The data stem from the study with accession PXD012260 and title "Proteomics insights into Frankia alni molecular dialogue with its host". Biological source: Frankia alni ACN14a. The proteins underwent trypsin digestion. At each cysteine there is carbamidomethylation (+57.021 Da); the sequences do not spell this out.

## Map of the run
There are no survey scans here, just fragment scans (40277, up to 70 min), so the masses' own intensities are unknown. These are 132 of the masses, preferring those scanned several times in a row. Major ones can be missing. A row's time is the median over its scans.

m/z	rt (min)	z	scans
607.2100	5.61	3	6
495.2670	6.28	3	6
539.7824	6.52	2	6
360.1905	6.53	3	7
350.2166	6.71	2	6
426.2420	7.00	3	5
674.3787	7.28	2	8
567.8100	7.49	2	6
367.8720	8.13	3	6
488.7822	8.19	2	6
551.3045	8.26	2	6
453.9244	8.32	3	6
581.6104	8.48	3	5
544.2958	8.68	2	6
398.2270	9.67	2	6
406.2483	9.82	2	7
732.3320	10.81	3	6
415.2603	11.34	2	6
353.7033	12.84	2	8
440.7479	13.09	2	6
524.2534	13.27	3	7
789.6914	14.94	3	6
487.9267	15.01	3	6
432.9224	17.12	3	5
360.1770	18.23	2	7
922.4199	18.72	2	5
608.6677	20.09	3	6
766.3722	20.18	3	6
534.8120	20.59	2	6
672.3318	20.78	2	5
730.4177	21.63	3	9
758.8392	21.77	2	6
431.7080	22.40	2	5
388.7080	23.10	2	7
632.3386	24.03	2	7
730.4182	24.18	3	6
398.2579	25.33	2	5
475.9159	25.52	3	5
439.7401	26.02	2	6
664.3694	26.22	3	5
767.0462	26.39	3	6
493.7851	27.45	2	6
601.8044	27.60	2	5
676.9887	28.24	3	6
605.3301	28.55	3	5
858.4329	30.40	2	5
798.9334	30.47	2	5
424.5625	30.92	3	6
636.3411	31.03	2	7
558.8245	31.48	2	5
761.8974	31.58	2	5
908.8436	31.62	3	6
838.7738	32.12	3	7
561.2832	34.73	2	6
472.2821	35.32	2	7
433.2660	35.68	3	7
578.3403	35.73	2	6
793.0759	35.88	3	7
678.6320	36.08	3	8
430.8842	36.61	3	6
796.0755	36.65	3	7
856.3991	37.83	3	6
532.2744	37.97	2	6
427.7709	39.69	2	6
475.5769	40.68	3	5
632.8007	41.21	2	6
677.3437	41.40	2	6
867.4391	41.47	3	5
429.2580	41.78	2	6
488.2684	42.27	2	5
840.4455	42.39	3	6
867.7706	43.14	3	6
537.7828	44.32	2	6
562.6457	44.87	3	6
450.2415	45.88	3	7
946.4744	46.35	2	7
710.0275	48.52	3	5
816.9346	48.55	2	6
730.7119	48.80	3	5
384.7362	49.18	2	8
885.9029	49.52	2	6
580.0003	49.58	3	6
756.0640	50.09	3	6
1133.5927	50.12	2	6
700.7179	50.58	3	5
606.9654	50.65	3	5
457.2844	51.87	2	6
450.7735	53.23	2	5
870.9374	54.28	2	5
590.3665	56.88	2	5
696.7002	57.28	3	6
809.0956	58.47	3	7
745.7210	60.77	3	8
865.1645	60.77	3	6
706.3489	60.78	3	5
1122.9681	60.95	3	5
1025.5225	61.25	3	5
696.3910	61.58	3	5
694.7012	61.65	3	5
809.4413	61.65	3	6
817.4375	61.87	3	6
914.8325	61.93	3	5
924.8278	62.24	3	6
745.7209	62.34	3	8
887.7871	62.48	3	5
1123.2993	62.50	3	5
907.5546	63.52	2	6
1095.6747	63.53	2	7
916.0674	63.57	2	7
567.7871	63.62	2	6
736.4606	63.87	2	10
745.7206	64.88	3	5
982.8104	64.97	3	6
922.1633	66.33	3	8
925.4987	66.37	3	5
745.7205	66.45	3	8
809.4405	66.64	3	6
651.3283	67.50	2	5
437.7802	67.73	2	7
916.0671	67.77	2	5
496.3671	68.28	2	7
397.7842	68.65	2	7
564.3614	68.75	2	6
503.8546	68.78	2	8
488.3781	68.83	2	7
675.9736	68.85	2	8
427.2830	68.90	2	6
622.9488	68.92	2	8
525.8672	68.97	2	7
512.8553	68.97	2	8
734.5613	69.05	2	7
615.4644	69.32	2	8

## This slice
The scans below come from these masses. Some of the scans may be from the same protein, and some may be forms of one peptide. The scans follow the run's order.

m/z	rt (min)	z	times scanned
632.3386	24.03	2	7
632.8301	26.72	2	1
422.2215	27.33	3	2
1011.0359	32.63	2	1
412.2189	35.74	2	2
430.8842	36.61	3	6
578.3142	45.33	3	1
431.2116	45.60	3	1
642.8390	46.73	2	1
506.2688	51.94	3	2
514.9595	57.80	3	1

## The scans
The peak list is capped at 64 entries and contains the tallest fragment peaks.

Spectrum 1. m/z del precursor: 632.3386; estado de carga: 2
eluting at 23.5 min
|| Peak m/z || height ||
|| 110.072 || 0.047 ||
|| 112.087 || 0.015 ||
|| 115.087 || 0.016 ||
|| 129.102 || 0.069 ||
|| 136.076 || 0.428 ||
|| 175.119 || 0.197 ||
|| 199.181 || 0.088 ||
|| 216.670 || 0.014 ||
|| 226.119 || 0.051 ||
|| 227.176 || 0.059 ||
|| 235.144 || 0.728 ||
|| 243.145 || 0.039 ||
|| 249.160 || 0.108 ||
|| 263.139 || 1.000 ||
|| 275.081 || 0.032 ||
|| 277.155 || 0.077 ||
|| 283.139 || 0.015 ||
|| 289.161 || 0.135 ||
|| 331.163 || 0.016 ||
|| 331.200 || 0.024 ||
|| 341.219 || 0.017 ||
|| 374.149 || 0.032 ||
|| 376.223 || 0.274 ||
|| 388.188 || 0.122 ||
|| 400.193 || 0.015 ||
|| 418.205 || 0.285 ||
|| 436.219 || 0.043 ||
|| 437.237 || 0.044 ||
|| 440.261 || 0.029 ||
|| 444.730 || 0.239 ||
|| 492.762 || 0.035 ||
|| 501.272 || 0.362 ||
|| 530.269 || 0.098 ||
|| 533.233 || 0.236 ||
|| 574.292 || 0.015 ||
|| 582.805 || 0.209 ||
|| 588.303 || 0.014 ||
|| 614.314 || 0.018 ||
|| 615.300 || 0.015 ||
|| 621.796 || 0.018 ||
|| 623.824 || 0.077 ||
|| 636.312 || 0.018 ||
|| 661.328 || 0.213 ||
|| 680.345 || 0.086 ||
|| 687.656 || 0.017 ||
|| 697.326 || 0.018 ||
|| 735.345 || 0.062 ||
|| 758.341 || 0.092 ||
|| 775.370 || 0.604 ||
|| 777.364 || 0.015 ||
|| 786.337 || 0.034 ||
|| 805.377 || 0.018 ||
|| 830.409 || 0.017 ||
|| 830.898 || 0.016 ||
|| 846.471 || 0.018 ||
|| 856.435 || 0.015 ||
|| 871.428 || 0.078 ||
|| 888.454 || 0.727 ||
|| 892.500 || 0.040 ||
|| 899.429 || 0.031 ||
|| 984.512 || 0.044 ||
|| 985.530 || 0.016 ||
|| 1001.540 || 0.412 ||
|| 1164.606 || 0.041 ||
Peptide matches:
#1 VYILNKDEGGR (99%)
Peak assignments: [(112.087, "imm. R-NH3"), (136.076, "imm. Y"), (175.119, "y1"), (199.181, "int(IL-CO)"), (227.176, "int(IL)"), (235.144, "a2"), (243.145, "int(NK)"), (249.160, "int(YI-CO)"), (263.139, "b2"), (277.155, "int(YI)"), (289.161, "y3"), (331.163, "y6²⁺"), (341.219, "int(ILN)"), (376.223, "b3"), (388.188, "y7²⁺"), (400.193, "y4-H2O"), (418.205, "y4"), (436.219, "y8-NH3²⁺"), (444.730, "y8²⁺"), (492.762, "y9-NH3²⁺"), (501.272, "y9²⁺"), (533.233, "y5"), (574.292, "y10-NH3²⁺"), (582.805, "y10²⁺"), (623.824, "prec-NH3²⁺"), (661.328, "y6"), (758.341, "y7-NH3"), (775.370, "y7"), (846.471, "b7"), (871.428, "y8-NH3"), (888.454, "y8"), (984.512, "y9-NH3"), (1001.540, "y9"), (1164.606, "y10")]

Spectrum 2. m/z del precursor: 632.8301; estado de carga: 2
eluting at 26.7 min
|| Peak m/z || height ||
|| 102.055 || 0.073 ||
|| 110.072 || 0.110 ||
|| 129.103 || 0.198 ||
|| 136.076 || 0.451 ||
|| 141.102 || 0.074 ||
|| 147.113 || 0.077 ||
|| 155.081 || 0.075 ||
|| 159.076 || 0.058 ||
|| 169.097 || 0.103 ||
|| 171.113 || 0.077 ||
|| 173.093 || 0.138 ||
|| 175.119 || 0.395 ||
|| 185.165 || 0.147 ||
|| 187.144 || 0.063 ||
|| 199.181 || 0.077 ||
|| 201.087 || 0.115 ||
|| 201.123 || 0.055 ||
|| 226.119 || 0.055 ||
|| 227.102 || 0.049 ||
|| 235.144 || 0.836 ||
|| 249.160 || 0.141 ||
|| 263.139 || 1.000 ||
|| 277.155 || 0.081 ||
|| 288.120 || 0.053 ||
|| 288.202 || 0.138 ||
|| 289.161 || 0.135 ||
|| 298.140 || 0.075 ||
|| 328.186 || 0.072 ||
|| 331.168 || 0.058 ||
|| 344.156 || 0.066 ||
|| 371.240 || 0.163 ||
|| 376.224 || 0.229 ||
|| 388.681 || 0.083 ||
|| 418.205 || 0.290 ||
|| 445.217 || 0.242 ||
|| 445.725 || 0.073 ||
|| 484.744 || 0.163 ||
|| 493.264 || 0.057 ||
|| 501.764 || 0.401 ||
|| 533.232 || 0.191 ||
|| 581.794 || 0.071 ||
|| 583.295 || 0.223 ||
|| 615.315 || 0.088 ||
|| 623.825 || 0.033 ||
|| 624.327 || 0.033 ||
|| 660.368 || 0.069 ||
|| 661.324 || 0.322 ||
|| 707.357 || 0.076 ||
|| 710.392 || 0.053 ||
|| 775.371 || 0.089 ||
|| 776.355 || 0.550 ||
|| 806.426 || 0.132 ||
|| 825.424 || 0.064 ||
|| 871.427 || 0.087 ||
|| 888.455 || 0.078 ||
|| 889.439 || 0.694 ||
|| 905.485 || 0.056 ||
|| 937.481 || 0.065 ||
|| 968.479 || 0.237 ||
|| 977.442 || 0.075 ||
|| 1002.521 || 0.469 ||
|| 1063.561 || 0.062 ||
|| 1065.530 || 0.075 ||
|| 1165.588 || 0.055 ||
Compared with scan 1, the neutral mass is about 0.98 Da heavier. Shared peaks include scan 1's b2, b3, y1, y3, y4, y5, y6 and y6²⁺. Shifted by that mass, divided by the ion's charge: scan 1's y7 to 776.355, y7²⁺ to 388.681, y8 to 889.439, y8²⁺ to 445.217, y9 to 1002.521.
Peptide matches:
#1 VYILN[+0.9840]KDEGGR (99%)
Peak assignments: [(102.055, "imm. E"), (136.076, "imm. Y"), (175.119, "y1"), (235.144, "a2"), (249.160, "int(YI-CO)"), (263.139, "b2"), (277.155, "int(YI)"), (289.161, "y3"), (331.168, "y6²⁺"), (376.224, "b3"), (388.681, "y7²⁺"), (418.205, "y4"), (445.217, "y8²⁺"), (501.764, "y9²⁺"), (533.232, "y5"), (583.295, "y10²⁺"), (623.825, "prec-H2O²⁺"), (624.327, "prec-H2O²⁺ 13C"), (661.324, "y6"), (776.355, "y7"), (871.427, "y8-H2O"), (889.439, "y8"), (1002.521, "y9"), (1165.588, "y10")]

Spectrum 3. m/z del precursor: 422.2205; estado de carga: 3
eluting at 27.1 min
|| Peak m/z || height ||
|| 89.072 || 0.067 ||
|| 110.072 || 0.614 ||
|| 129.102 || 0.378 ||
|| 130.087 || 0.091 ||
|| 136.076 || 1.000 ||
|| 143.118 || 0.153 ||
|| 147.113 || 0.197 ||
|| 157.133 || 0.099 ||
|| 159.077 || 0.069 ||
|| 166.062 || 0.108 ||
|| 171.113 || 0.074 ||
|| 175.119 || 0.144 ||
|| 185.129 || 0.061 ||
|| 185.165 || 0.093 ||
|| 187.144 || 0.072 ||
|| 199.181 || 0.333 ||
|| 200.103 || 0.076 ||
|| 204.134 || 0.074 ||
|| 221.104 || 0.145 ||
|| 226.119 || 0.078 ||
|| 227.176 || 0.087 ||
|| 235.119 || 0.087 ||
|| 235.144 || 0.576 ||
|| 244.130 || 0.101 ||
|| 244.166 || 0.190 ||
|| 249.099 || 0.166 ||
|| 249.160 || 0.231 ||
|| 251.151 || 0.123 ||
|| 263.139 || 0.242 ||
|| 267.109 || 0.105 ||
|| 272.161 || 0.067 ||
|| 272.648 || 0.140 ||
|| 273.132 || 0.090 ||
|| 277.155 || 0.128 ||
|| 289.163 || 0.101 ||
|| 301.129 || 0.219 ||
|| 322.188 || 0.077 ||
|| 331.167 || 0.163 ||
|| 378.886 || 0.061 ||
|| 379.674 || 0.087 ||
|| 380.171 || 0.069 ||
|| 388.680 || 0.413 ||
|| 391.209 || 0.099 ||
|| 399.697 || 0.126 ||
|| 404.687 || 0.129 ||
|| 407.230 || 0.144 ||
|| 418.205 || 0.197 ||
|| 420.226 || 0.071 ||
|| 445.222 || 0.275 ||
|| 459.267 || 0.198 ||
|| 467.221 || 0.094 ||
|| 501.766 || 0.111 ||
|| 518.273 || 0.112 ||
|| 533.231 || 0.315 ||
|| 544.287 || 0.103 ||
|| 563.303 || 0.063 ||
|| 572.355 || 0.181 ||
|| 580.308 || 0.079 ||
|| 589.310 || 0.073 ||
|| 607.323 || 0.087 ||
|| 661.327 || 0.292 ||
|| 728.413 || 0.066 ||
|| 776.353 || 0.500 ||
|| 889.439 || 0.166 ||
The same neutral mass as scan 2, at another charge and at about the same time. The peaks in common include that scan's y5, y6, y6²⁺, y7, y7²⁺, y8, y8²⁺ and y9²⁺.
Peptide matches:
#1 VYILN[+0.9840]KDEGGR (99%)
Peak assignments: [(136.076, "imm. Y"), (175.119, "y1"), (199.181, "int(IL-CO)"), (227.176, "int(IL)"), (235.144, "a2"), (244.130, "int(N[+0.9840]K)"), (249.160, "int(YI-CO)"), (263.139, "b2"), (277.155, "int(YI)"), (289.163, "y3"), (331.167, "y6²⁺"), (379.674, "y7-H2O²⁺"), (380.171, "y7-NH3²⁺"), (388.680, "y7²⁺"), (418.205, "y4"), (445.222, "y8²⁺"), (501.766, "y9²⁺"), (533.231, "y5"), (661.327, "y6"), (776.353, "y7"), (889.439, "y8")]

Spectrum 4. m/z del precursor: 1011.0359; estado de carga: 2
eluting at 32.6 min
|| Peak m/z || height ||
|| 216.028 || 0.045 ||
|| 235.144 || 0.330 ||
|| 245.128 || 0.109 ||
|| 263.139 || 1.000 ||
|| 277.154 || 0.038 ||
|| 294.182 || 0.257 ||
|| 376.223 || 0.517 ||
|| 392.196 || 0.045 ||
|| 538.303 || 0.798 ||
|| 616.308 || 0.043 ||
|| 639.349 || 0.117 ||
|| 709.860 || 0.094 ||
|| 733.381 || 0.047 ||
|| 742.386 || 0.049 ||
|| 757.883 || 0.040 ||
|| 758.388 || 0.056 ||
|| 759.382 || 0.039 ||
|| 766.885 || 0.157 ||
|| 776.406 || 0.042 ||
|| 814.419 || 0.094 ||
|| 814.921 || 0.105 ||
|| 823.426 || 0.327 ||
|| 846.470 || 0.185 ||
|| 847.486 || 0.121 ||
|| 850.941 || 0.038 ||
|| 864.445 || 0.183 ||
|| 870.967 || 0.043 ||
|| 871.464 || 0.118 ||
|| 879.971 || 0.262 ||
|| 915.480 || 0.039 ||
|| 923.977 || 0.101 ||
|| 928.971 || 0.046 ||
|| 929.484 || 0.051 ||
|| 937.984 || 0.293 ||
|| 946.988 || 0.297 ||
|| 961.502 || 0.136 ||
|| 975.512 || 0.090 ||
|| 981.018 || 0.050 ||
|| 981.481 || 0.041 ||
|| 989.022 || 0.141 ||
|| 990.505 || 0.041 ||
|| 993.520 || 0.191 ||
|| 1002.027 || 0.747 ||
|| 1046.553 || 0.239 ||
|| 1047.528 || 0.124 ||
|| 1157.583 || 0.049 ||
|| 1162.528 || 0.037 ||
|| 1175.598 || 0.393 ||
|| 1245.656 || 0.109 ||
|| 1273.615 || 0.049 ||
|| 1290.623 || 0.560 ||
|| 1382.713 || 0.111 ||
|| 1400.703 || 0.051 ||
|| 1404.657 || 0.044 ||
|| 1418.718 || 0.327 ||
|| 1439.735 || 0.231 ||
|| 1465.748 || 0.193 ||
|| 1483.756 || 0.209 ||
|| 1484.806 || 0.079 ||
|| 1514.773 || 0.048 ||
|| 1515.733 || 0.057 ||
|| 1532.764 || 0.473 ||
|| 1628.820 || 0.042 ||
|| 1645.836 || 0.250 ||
Relative to scan 1, the neutral mass is about 757.39 Da heavier. Recurring here: scan 1's b2, b3 and b7. Shifted by that mass, divided by the ion's charge: that scan's y3 to 1046.553 (y9 here), y4 to 1175.598 (y10 here), y5 to 1290.623 (y11 here), y6 to 1418.718 (y12 here), y6²⁺ to 709.860 (y12²⁺ here).
Peptide matches:
#1 VYILNKDEGGRHTPFFK (99%)
Peak assignments: [(235.144, "a2"), (245.128, "b2-H2O"), (263.139, "b2"), (277.154, "y2-NH3"), (294.182, "y2"), (376.223, "b3"), (392.196, "int(PFF)"), (538.303, "y4"), (639.349, "y5"), (709.860, "y12²⁺"), (733.381, "b13-H2O²⁺"), (742.386, "b13²⁺"), (757.883, "y13-H2O²⁺"), (758.388, "y6-H2O"), (759.382, "y6-NH3"), (766.885, "y13²⁺"), (776.406, "y6"), (814.419, "y14-H2O²⁺"), (814.921, "y14-NH3²⁺"), (823.426, "y14²⁺"), (846.470, "b7"), (864.445, "b15²⁺"), (870.967, "y15-H2O²⁺"), (871.464, "y15-NH3²⁺"), (879.971, "y15²⁺"), (915.480, "y7-NH3"), (928.971, "b16-H2O²⁺"), (937.984, "b16²⁺"), (961.502, "y16²⁺"), (975.512, "b8"), (1002.027, "prec-H2O²⁺"), (1046.553, "y9"), (1157.583, "y10-H2O"), (1175.598, "y10"), (1245.656, "b11"), (1290.623, "y11"), (1382.713, "b12"), (1400.703, "y12-H2O"), (1418.718, "y12"), (1465.748, "b13-H2O"), (1483.756, "b13"), (1515.733, "y13-NH3"), (1532.764, "y13"), (1628.820, "y14-NH3"), (1645.836, "y14")]

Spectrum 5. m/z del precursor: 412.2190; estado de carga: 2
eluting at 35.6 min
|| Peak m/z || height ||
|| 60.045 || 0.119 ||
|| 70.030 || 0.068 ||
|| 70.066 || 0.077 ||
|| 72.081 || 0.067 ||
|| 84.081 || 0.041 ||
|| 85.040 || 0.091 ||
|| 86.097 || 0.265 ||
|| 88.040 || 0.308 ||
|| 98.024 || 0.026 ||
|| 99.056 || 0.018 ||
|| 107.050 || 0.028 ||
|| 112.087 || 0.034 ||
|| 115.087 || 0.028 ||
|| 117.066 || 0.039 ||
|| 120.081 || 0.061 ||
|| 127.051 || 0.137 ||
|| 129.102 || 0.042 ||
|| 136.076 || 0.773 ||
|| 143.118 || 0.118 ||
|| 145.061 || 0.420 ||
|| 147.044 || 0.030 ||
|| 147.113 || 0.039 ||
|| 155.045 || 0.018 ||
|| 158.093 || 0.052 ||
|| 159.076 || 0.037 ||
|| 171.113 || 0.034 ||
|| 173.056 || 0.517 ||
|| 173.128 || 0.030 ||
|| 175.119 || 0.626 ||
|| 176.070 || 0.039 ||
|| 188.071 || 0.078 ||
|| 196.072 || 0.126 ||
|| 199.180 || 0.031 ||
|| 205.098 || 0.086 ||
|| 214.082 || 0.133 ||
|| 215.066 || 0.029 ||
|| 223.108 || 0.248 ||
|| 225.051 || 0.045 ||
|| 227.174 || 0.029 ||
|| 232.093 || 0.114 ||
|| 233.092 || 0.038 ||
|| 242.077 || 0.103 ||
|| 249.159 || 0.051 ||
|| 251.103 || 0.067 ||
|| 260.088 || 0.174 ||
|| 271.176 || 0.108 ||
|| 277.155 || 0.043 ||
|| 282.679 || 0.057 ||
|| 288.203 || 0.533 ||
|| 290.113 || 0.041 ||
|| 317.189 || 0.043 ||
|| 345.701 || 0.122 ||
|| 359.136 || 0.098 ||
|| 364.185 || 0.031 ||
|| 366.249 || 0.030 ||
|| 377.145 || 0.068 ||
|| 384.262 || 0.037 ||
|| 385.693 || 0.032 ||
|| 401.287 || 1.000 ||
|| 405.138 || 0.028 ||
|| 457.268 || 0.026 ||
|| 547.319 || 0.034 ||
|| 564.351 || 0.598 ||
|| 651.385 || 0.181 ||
Peptide matches:
#1 DGSYLLR (99%)
Peak assignments: [(60.045, "imm. S"), (86.097, "imm. L/I"), (88.040, "a1"), (112.087, "imm. R-NH3"), (136.076, "imm. Y"), (145.061, "a2"), (155.045, "b2-H2O"), (158.093, "y1-NH3"), (173.056, "b2"), (175.119, "y1"), (199.180, "int(LL-CO)"), (223.108, "int(SY-CO)"), (227.174, "int(LL)"), (232.093, "a3"), (233.092, "int(SY-H2O)"), (242.077, "b3-H2O"), (249.159, "int(YL-CO)"), (251.103, "int(SY)"), (260.088, "b3"), (271.176, "y2-NH3"), (277.155, "int(YL)"), (282.679, "y4²⁺"), (288.203, "y2"), (317.189, "y5-H2O²⁺"), (345.701, "y6-H2O²⁺"), (364.185, "int(SYL)"), (384.262, "y3-NH3"), (401.287, "y3"), (405.138, "b4-H2O"), (547.319, "y4-NH3"), (564.351, "y4"), (651.385, "y5")]

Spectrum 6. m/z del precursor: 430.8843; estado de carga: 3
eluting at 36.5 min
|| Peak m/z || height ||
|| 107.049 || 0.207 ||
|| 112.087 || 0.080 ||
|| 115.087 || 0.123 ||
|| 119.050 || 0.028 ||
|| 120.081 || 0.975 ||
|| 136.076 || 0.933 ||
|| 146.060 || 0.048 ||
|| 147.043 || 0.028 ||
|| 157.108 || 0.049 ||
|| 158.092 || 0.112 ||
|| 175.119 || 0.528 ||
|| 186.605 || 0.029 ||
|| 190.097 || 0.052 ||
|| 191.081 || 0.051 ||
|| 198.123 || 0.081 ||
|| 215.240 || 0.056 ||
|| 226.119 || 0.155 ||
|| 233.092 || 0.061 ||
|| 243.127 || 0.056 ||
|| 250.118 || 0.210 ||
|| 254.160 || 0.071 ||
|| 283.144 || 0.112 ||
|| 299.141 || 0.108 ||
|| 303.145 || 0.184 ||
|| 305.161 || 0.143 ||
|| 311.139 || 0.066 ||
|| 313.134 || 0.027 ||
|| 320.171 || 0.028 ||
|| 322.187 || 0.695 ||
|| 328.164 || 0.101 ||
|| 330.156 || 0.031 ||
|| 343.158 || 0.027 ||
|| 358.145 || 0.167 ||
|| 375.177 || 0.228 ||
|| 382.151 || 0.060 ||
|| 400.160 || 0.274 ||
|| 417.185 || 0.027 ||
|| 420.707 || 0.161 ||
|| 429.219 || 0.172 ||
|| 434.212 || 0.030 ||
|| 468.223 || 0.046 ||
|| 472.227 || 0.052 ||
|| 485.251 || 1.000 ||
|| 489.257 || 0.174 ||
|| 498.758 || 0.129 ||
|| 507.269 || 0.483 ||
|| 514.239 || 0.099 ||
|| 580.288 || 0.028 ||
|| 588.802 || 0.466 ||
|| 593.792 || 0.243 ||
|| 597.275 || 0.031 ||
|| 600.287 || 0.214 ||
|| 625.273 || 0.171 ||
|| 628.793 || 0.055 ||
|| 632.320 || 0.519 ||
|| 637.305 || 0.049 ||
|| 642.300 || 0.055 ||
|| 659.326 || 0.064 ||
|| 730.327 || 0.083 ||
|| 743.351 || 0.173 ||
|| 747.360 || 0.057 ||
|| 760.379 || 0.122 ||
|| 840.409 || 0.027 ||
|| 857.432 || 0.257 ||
Peptide matches:
#1 NYRPQFYFR (99%)
Peak assignments: [(112.087, "imm. R-NH3"), (120.081, "imm. F"), (136.076, "imm. Y"), (157.108, "y1-H2O"), (158.092, "y1-NH3"), (175.119, "y1"), (198.123, "int(PQ-CO)"), (226.119, "int(PQ)"), (243.127, "y3²⁺"), (250.118, "a2"), (254.160, "int(RP)"), (283.144, "int(FY-CO)"), (305.161, "y2-NH3"), (311.139, "int(FY)"), (320.171, "int(YR)"), (322.187, "y2"), (417.185, "b3-NH3"), (420.707, "y6-NH3²⁺"), (429.219, "y6²⁺"), (434.212, "b3"), (468.223, "y3-NH3"), (485.251, "y3"), (498.758, "y7-NH3²⁺"), (507.269, "y7²⁺"), (514.239, "b4-NH3"), (580.288, "y8-NH3²⁺"), (588.802, "y8²⁺"), (632.320, "y4"), (642.300, "b5-NH3"), (659.326, "b5"), (743.351, "y5-NH3"), (760.379, "y5"), (840.409, "y6-NH3"), (857.432, "y6")]

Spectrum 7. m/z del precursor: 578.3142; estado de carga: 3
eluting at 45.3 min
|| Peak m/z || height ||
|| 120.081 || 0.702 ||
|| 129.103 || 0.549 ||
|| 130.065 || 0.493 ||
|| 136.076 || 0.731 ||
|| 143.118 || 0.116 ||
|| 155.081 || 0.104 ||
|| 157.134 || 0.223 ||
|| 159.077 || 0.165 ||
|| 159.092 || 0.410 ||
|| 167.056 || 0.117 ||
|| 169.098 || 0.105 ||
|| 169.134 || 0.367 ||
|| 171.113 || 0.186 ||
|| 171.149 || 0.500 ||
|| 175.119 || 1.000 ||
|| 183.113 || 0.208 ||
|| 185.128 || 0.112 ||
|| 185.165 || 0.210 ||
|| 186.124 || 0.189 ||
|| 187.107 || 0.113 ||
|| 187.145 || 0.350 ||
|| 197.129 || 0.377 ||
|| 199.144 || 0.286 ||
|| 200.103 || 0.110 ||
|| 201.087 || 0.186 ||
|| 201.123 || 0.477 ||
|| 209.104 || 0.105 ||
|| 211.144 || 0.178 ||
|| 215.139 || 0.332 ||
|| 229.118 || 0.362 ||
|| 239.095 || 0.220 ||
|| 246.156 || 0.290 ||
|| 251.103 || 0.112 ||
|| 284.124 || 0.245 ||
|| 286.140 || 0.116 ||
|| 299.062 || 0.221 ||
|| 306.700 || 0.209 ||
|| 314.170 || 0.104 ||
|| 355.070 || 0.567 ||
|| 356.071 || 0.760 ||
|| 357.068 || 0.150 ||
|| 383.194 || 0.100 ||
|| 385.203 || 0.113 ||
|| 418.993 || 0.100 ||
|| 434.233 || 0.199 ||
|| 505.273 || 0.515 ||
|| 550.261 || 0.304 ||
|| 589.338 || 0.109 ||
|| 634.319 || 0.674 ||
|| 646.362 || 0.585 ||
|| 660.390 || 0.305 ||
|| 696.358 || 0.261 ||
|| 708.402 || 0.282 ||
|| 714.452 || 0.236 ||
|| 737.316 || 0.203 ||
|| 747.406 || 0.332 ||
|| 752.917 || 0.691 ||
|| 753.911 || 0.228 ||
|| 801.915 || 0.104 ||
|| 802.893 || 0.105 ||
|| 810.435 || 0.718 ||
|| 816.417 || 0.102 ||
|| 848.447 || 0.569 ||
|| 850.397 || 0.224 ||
Peptide matches:
#1 LDNVNVVRDGSYLLR (90%)
Peak assignments: [(136.076, "imm. Y"), (175.119, "y1"), (201.123, "a2"), (229.118, "b2"), (589.338, "y10²⁺"), (646.362, "y11²⁺"), (708.402, "y6"), (752.917, "y13²⁺"), (801.915, "y14-NH3²⁺"), (810.435, "y14²⁺")]

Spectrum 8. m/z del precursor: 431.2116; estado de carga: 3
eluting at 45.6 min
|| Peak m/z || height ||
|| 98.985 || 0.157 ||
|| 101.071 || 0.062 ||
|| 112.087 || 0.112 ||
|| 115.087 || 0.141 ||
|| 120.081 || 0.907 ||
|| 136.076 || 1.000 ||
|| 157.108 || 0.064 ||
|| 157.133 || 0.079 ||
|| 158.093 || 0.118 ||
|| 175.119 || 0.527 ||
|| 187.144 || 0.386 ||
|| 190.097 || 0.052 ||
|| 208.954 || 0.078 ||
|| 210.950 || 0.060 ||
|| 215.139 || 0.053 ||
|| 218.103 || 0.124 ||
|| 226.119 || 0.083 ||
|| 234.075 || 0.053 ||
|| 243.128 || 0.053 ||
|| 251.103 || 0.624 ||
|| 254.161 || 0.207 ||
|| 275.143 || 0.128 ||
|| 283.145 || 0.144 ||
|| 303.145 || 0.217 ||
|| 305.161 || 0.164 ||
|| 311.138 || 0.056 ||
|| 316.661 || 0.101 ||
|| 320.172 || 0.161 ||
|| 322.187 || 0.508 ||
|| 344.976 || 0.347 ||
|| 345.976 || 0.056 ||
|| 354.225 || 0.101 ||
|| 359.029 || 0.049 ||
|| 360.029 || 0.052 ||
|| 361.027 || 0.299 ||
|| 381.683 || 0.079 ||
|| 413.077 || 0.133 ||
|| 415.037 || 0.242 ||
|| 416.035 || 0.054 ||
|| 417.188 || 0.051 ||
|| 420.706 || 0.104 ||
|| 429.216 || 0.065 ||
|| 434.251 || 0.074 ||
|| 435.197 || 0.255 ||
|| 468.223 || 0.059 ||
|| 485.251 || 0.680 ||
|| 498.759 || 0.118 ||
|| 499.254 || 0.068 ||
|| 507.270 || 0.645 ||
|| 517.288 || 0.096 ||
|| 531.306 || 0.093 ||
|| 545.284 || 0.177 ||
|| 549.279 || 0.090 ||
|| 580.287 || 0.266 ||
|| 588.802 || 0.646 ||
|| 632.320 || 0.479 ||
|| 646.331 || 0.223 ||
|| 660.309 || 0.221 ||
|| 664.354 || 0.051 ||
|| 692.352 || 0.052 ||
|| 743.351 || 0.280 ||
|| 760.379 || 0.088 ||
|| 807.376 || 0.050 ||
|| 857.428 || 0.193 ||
Against scan 6, the neutral mass is about 0.98 Da heavier. Recurring here: scan 6's y3, y3²⁺, y4, y5, y6, y6²⁺, y7²⁺ and y8²⁺. Moved by the same mass: that scan's b3 to 435.197, b5 to 660.309.
Peptide matches:
#1 N[+0.9840]YRPQFYFR (99%)
Peak assignments: [(101.071, "imm. Q"), (112.087, "imm. R-NH3"), (120.081, "imm. F"), (136.076, "imm. Y"), (157.108, "y1-H2O"), (158.093, "y1-NH3"), (175.119, "y1"), (218.103, "b3²⁺"), (226.119, "int(PQ)"), (243.128, "y3²⁺"), (251.103, "a2"), (254.161, "int(RP)"), (283.145, "int(FY-CO)"), (305.161, "y2-NH3"), (311.138, "int(FY)"), (316.661, "y4²⁺"), (320.172, "int(YR)"), (322.187, "y2"), (417.188, "b3-H2O"), (420.706, "y6-NH3²⁺"), (429.216, "y6²⁺"), (435.197, "b3"), (468.223, "y3-NH3"), (485.251, "y3"), (498.759, "y7-NH3²⁺"), (507.270, "y7²⁺"), (545.284, "int(YRPQ)"), (580.287, "y8-NH3²⁺"), (588.802, "y8²⁺"), (632.320, "y4"), (660.309, "b5"), (743.351, "y5-NH3"), (760.379, "y5"), (807.376, "b6"), (857.428, "y6")]

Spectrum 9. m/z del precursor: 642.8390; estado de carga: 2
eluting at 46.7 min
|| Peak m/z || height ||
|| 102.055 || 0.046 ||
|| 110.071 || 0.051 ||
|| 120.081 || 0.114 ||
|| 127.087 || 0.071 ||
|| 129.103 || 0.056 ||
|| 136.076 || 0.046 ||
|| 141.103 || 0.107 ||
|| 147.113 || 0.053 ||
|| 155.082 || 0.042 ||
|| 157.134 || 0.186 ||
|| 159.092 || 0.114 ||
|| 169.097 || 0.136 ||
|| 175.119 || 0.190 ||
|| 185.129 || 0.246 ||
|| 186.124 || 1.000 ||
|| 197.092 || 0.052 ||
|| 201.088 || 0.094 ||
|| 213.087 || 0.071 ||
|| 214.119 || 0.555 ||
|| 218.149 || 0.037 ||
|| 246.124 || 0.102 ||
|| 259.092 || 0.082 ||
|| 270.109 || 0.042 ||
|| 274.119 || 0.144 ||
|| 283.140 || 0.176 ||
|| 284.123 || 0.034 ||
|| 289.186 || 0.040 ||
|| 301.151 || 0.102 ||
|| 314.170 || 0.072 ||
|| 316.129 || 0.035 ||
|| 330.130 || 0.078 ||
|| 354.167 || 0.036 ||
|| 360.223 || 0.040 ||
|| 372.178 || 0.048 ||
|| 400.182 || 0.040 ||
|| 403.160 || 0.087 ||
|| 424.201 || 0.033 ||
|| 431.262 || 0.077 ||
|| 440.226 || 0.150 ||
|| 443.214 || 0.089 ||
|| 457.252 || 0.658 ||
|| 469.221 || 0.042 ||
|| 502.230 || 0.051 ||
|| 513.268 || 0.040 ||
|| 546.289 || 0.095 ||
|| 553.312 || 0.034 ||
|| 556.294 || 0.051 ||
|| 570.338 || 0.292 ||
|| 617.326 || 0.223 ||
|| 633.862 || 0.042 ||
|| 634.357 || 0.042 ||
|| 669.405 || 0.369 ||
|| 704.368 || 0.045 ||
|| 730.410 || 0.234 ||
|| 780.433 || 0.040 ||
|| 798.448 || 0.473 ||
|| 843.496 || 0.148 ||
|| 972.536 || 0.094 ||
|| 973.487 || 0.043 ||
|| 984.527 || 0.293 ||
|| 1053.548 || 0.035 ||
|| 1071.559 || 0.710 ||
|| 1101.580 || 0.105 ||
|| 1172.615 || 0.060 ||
Peptide matches:
#1 NVSWEVLPGQR (99%)
Peak assignments: [(102.055, "imm. E"), (127.087, "int(PG-CO)"), (155.082, "int(PG)"), (159.092, "imm. W"), (175.119, "y1"), (186.124, "a2"), (197.092, "b2-NH3"), (214.119, "b2"), (246.124, "int(SW-CO)"), (274.119, "int(SW)"), (283.140, "b3-H2O"), (284.123, "b3-NH3"), (301.151, "b3"), (316.129, "int(WE)"), (403.160, "int(SWE)"), (440.226, "y4-NH3"), (457.252, "y4"), (469.221, "b4-H2O"), (502.230, "int(VSWE)"), (553.312, "y5-NH3"), (570.338, "y5"), (669.405, "y6"), (780.433, "y7-H2O"), (798.448, "y7"), (984.527, "y8"), (1053.548, "y9-H2O"), (1071.559, "y9")]
Probably co-isolated: IAEELLADAAAAK, charge 2, m/z 643.35; its peaks: y1 147.113, b2 185.129, y2 218.149, y3 289.186, b3 314.170, y4 360.223, y5 431.262, b4 443.214, y6 546.289, b5 556.294, y7 617.326, y8 730.410, y9 843.496, y10 972.536, y11 1101.580, y12 1172.615

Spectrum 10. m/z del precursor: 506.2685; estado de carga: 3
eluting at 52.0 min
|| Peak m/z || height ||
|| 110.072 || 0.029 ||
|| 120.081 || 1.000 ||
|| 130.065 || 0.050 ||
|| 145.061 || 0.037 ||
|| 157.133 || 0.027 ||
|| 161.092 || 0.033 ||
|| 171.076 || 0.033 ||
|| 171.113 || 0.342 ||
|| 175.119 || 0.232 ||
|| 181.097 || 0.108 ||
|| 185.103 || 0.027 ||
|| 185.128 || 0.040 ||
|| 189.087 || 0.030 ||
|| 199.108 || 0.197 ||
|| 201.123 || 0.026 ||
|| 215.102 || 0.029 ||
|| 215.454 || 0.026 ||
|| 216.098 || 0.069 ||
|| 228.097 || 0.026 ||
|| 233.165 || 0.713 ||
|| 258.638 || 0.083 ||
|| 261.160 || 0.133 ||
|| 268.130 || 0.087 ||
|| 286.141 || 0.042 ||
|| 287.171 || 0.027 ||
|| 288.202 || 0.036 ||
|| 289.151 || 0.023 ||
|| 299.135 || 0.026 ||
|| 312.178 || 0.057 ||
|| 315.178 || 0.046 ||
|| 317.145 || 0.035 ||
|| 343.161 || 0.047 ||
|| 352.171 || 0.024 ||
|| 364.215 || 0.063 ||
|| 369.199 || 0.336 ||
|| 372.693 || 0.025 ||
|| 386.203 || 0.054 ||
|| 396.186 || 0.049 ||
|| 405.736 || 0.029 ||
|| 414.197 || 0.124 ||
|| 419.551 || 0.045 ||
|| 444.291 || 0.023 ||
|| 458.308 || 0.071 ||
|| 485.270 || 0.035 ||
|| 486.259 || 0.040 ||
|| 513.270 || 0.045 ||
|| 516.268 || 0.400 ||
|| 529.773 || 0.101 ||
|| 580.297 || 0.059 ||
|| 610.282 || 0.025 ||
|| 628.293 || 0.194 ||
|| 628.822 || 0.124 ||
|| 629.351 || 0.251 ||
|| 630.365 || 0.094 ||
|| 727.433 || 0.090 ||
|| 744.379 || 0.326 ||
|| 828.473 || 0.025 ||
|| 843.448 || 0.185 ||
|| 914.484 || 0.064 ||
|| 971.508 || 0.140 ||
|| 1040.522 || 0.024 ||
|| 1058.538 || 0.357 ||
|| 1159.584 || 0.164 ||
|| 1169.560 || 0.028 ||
Peptide matches:
#1 LFPTSGAVDLFGHR (99%)
Peak assignments: [(110.072, "imm. H"), (120.081, "imm. F"), (145.061, "int(SG)"), (161.092, "int(TS-CO)"), (171.076, "int(TS-H2O)"), (171.113, "int(AV)"), (175.119, "y1"), (181.097, "int(PT-H2O)"), (185.103, "y3²⁺"), (189.087, "int(TS)"), (199.108, "int(PT)"), (215.102, "int(VD)"), (216.098, "int(SGA)"), (233.165, "a2"), (258.638, "y4²⁺"), (261.160, "b2"), (268.130, "int(PTS-H2O)"), (286.141, "int(PTS)"), (312.178, "y2"), (315.178, "y5²⁺"), (317.145, "int(TSGA)"), (343.161, "int(PTSG)"), (352.171, "y3-NH3"), (369.199, "y3"), (372.693, "y6²⁺"), (414.197, "int(PTSGA)"), (419.551, "y12³⁺"), (486.259, "y9²⁺"), (513.270, "int(PTSGAV)"), (516.268, "y4"), (529.773, "y10²⁺"), (580.297, "y11²⁺"), (628.822, "y12²⁺"), (629.351, "y5"), (744.379, "y6"), (843.448, "y7"), (914.484, "y8"), (971.508, "y9"), (1040.522, "y10-H2O"), (1058.538, "y10"), (1159.584, "y11")]

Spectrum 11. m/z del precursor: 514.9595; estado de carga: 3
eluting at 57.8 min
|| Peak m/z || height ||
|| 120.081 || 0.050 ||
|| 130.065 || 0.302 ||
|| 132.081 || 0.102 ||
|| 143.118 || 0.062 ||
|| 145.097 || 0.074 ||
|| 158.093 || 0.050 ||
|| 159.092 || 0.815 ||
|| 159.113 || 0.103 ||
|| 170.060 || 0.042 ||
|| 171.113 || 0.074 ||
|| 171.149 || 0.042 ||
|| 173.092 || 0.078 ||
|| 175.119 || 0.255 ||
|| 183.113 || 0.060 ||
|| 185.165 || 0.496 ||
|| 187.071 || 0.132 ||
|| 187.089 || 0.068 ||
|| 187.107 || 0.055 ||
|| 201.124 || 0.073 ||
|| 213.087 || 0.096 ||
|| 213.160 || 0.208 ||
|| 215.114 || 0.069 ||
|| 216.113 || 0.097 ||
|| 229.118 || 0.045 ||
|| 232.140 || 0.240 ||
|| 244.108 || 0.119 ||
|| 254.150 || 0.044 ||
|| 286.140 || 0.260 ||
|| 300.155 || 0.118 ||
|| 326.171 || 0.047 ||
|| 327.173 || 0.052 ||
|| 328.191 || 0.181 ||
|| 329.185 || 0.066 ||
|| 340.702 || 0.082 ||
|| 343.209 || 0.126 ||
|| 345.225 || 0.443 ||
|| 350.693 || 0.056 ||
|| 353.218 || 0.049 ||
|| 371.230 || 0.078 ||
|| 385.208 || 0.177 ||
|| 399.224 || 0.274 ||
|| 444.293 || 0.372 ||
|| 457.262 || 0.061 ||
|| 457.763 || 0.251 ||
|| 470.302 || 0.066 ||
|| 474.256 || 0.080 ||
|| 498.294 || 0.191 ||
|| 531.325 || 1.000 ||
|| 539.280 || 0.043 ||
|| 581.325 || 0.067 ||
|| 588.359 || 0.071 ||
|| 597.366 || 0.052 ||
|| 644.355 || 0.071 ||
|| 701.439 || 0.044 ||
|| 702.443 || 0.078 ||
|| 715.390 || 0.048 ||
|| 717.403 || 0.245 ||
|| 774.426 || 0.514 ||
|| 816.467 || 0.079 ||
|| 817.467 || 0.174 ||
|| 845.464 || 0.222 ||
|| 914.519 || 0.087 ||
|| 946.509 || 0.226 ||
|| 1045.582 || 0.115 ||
Peptide matches:
#1 VLDAVVTAGWSVLGR (99%)
Peak assignments: [(143.118, "int(AV-CO)"), (145.097, "int(TA-CO)"), (158.093, "y1-NH3"), (159.092, "imm. W"), (159.113, "int(SV-CO)"), (171.113, "int(AV)"), (173.092, "int(TA)"), (175.119, "y1"), (183.113, "int(VT-H2O)"), (185.165, "a2"), (187.071, "int(DA)"), (187.107, "int(SV)"), (201.124, "int(VT)"), (213.160, "b2"), (215.114, "y2-NH3"), (216.113, "int(GW-CO)"), (229.118, "int(LD)"), (232.140, "y2"), (244.108, "int(GW)"), (286.140, "int(DAV)"), (300.155, "int(LDA)"), (329.185, "int(VTAG)"), (345.225, "y3"), (350.693, "y6-NH3²⁺"), (371.230, "a4"), (385.208, "int(DAVV)"), (399.224, "b4"), (444.293, "y4"), (498.294, "b5"), (531.325, "y5"), (597.366, "b6"), (717.403, "y6"), (774.426, "y7"), (845.464, "y8"), (946.509, "y9"), (1045.582, "y10")]

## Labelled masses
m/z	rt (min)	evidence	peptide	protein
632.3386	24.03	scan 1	VYILNKDEGGR	tuf
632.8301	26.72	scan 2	VYILN[+0.9840]KDEGGR	tuf
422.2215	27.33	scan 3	VYILN[+0.9840]KDEGGR	tuf
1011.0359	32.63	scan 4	VYILNKDEGGRHTPFFK	tuf
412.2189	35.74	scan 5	DGSYLLR	ABC transporter ATP-binding protein (Q0RDZ2)
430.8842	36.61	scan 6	NYRPQFYFR	tuf
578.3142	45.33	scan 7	LDNVNVVRDGSYLLR	ABC transporter ATP-binding protein (Q0RDZ2)
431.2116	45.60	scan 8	N[+0.9840]YRPQFYFR	tuf
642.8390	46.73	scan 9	NVSWEVLPGQR	ABC transporter ATP-binding protein (Q0RDZ2)
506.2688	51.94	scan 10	LFPTSGAVDLFGHR	ABC transporter ATP-binding protein (Q0RDZ2)
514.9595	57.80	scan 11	VLDAVVTAGWSVLGR	ABC transporter ATP-binding protein (Q0RDZ2)

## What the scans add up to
- Scans 1, 2, 3, 4, 6 and 8: 3 peptides of Elongation factor Tu (tuf, Q0RRS3). These scans cover residues 312-337 of its 397 residues.
- Scans 5, 7, 9, 10 and 11: 5 peptides of ABC transporter ATP-binding protein (FRAAL5692, Q0RDZ2). These scans cover residues 29-54, 76-89 and 119-133 of its 295 residues.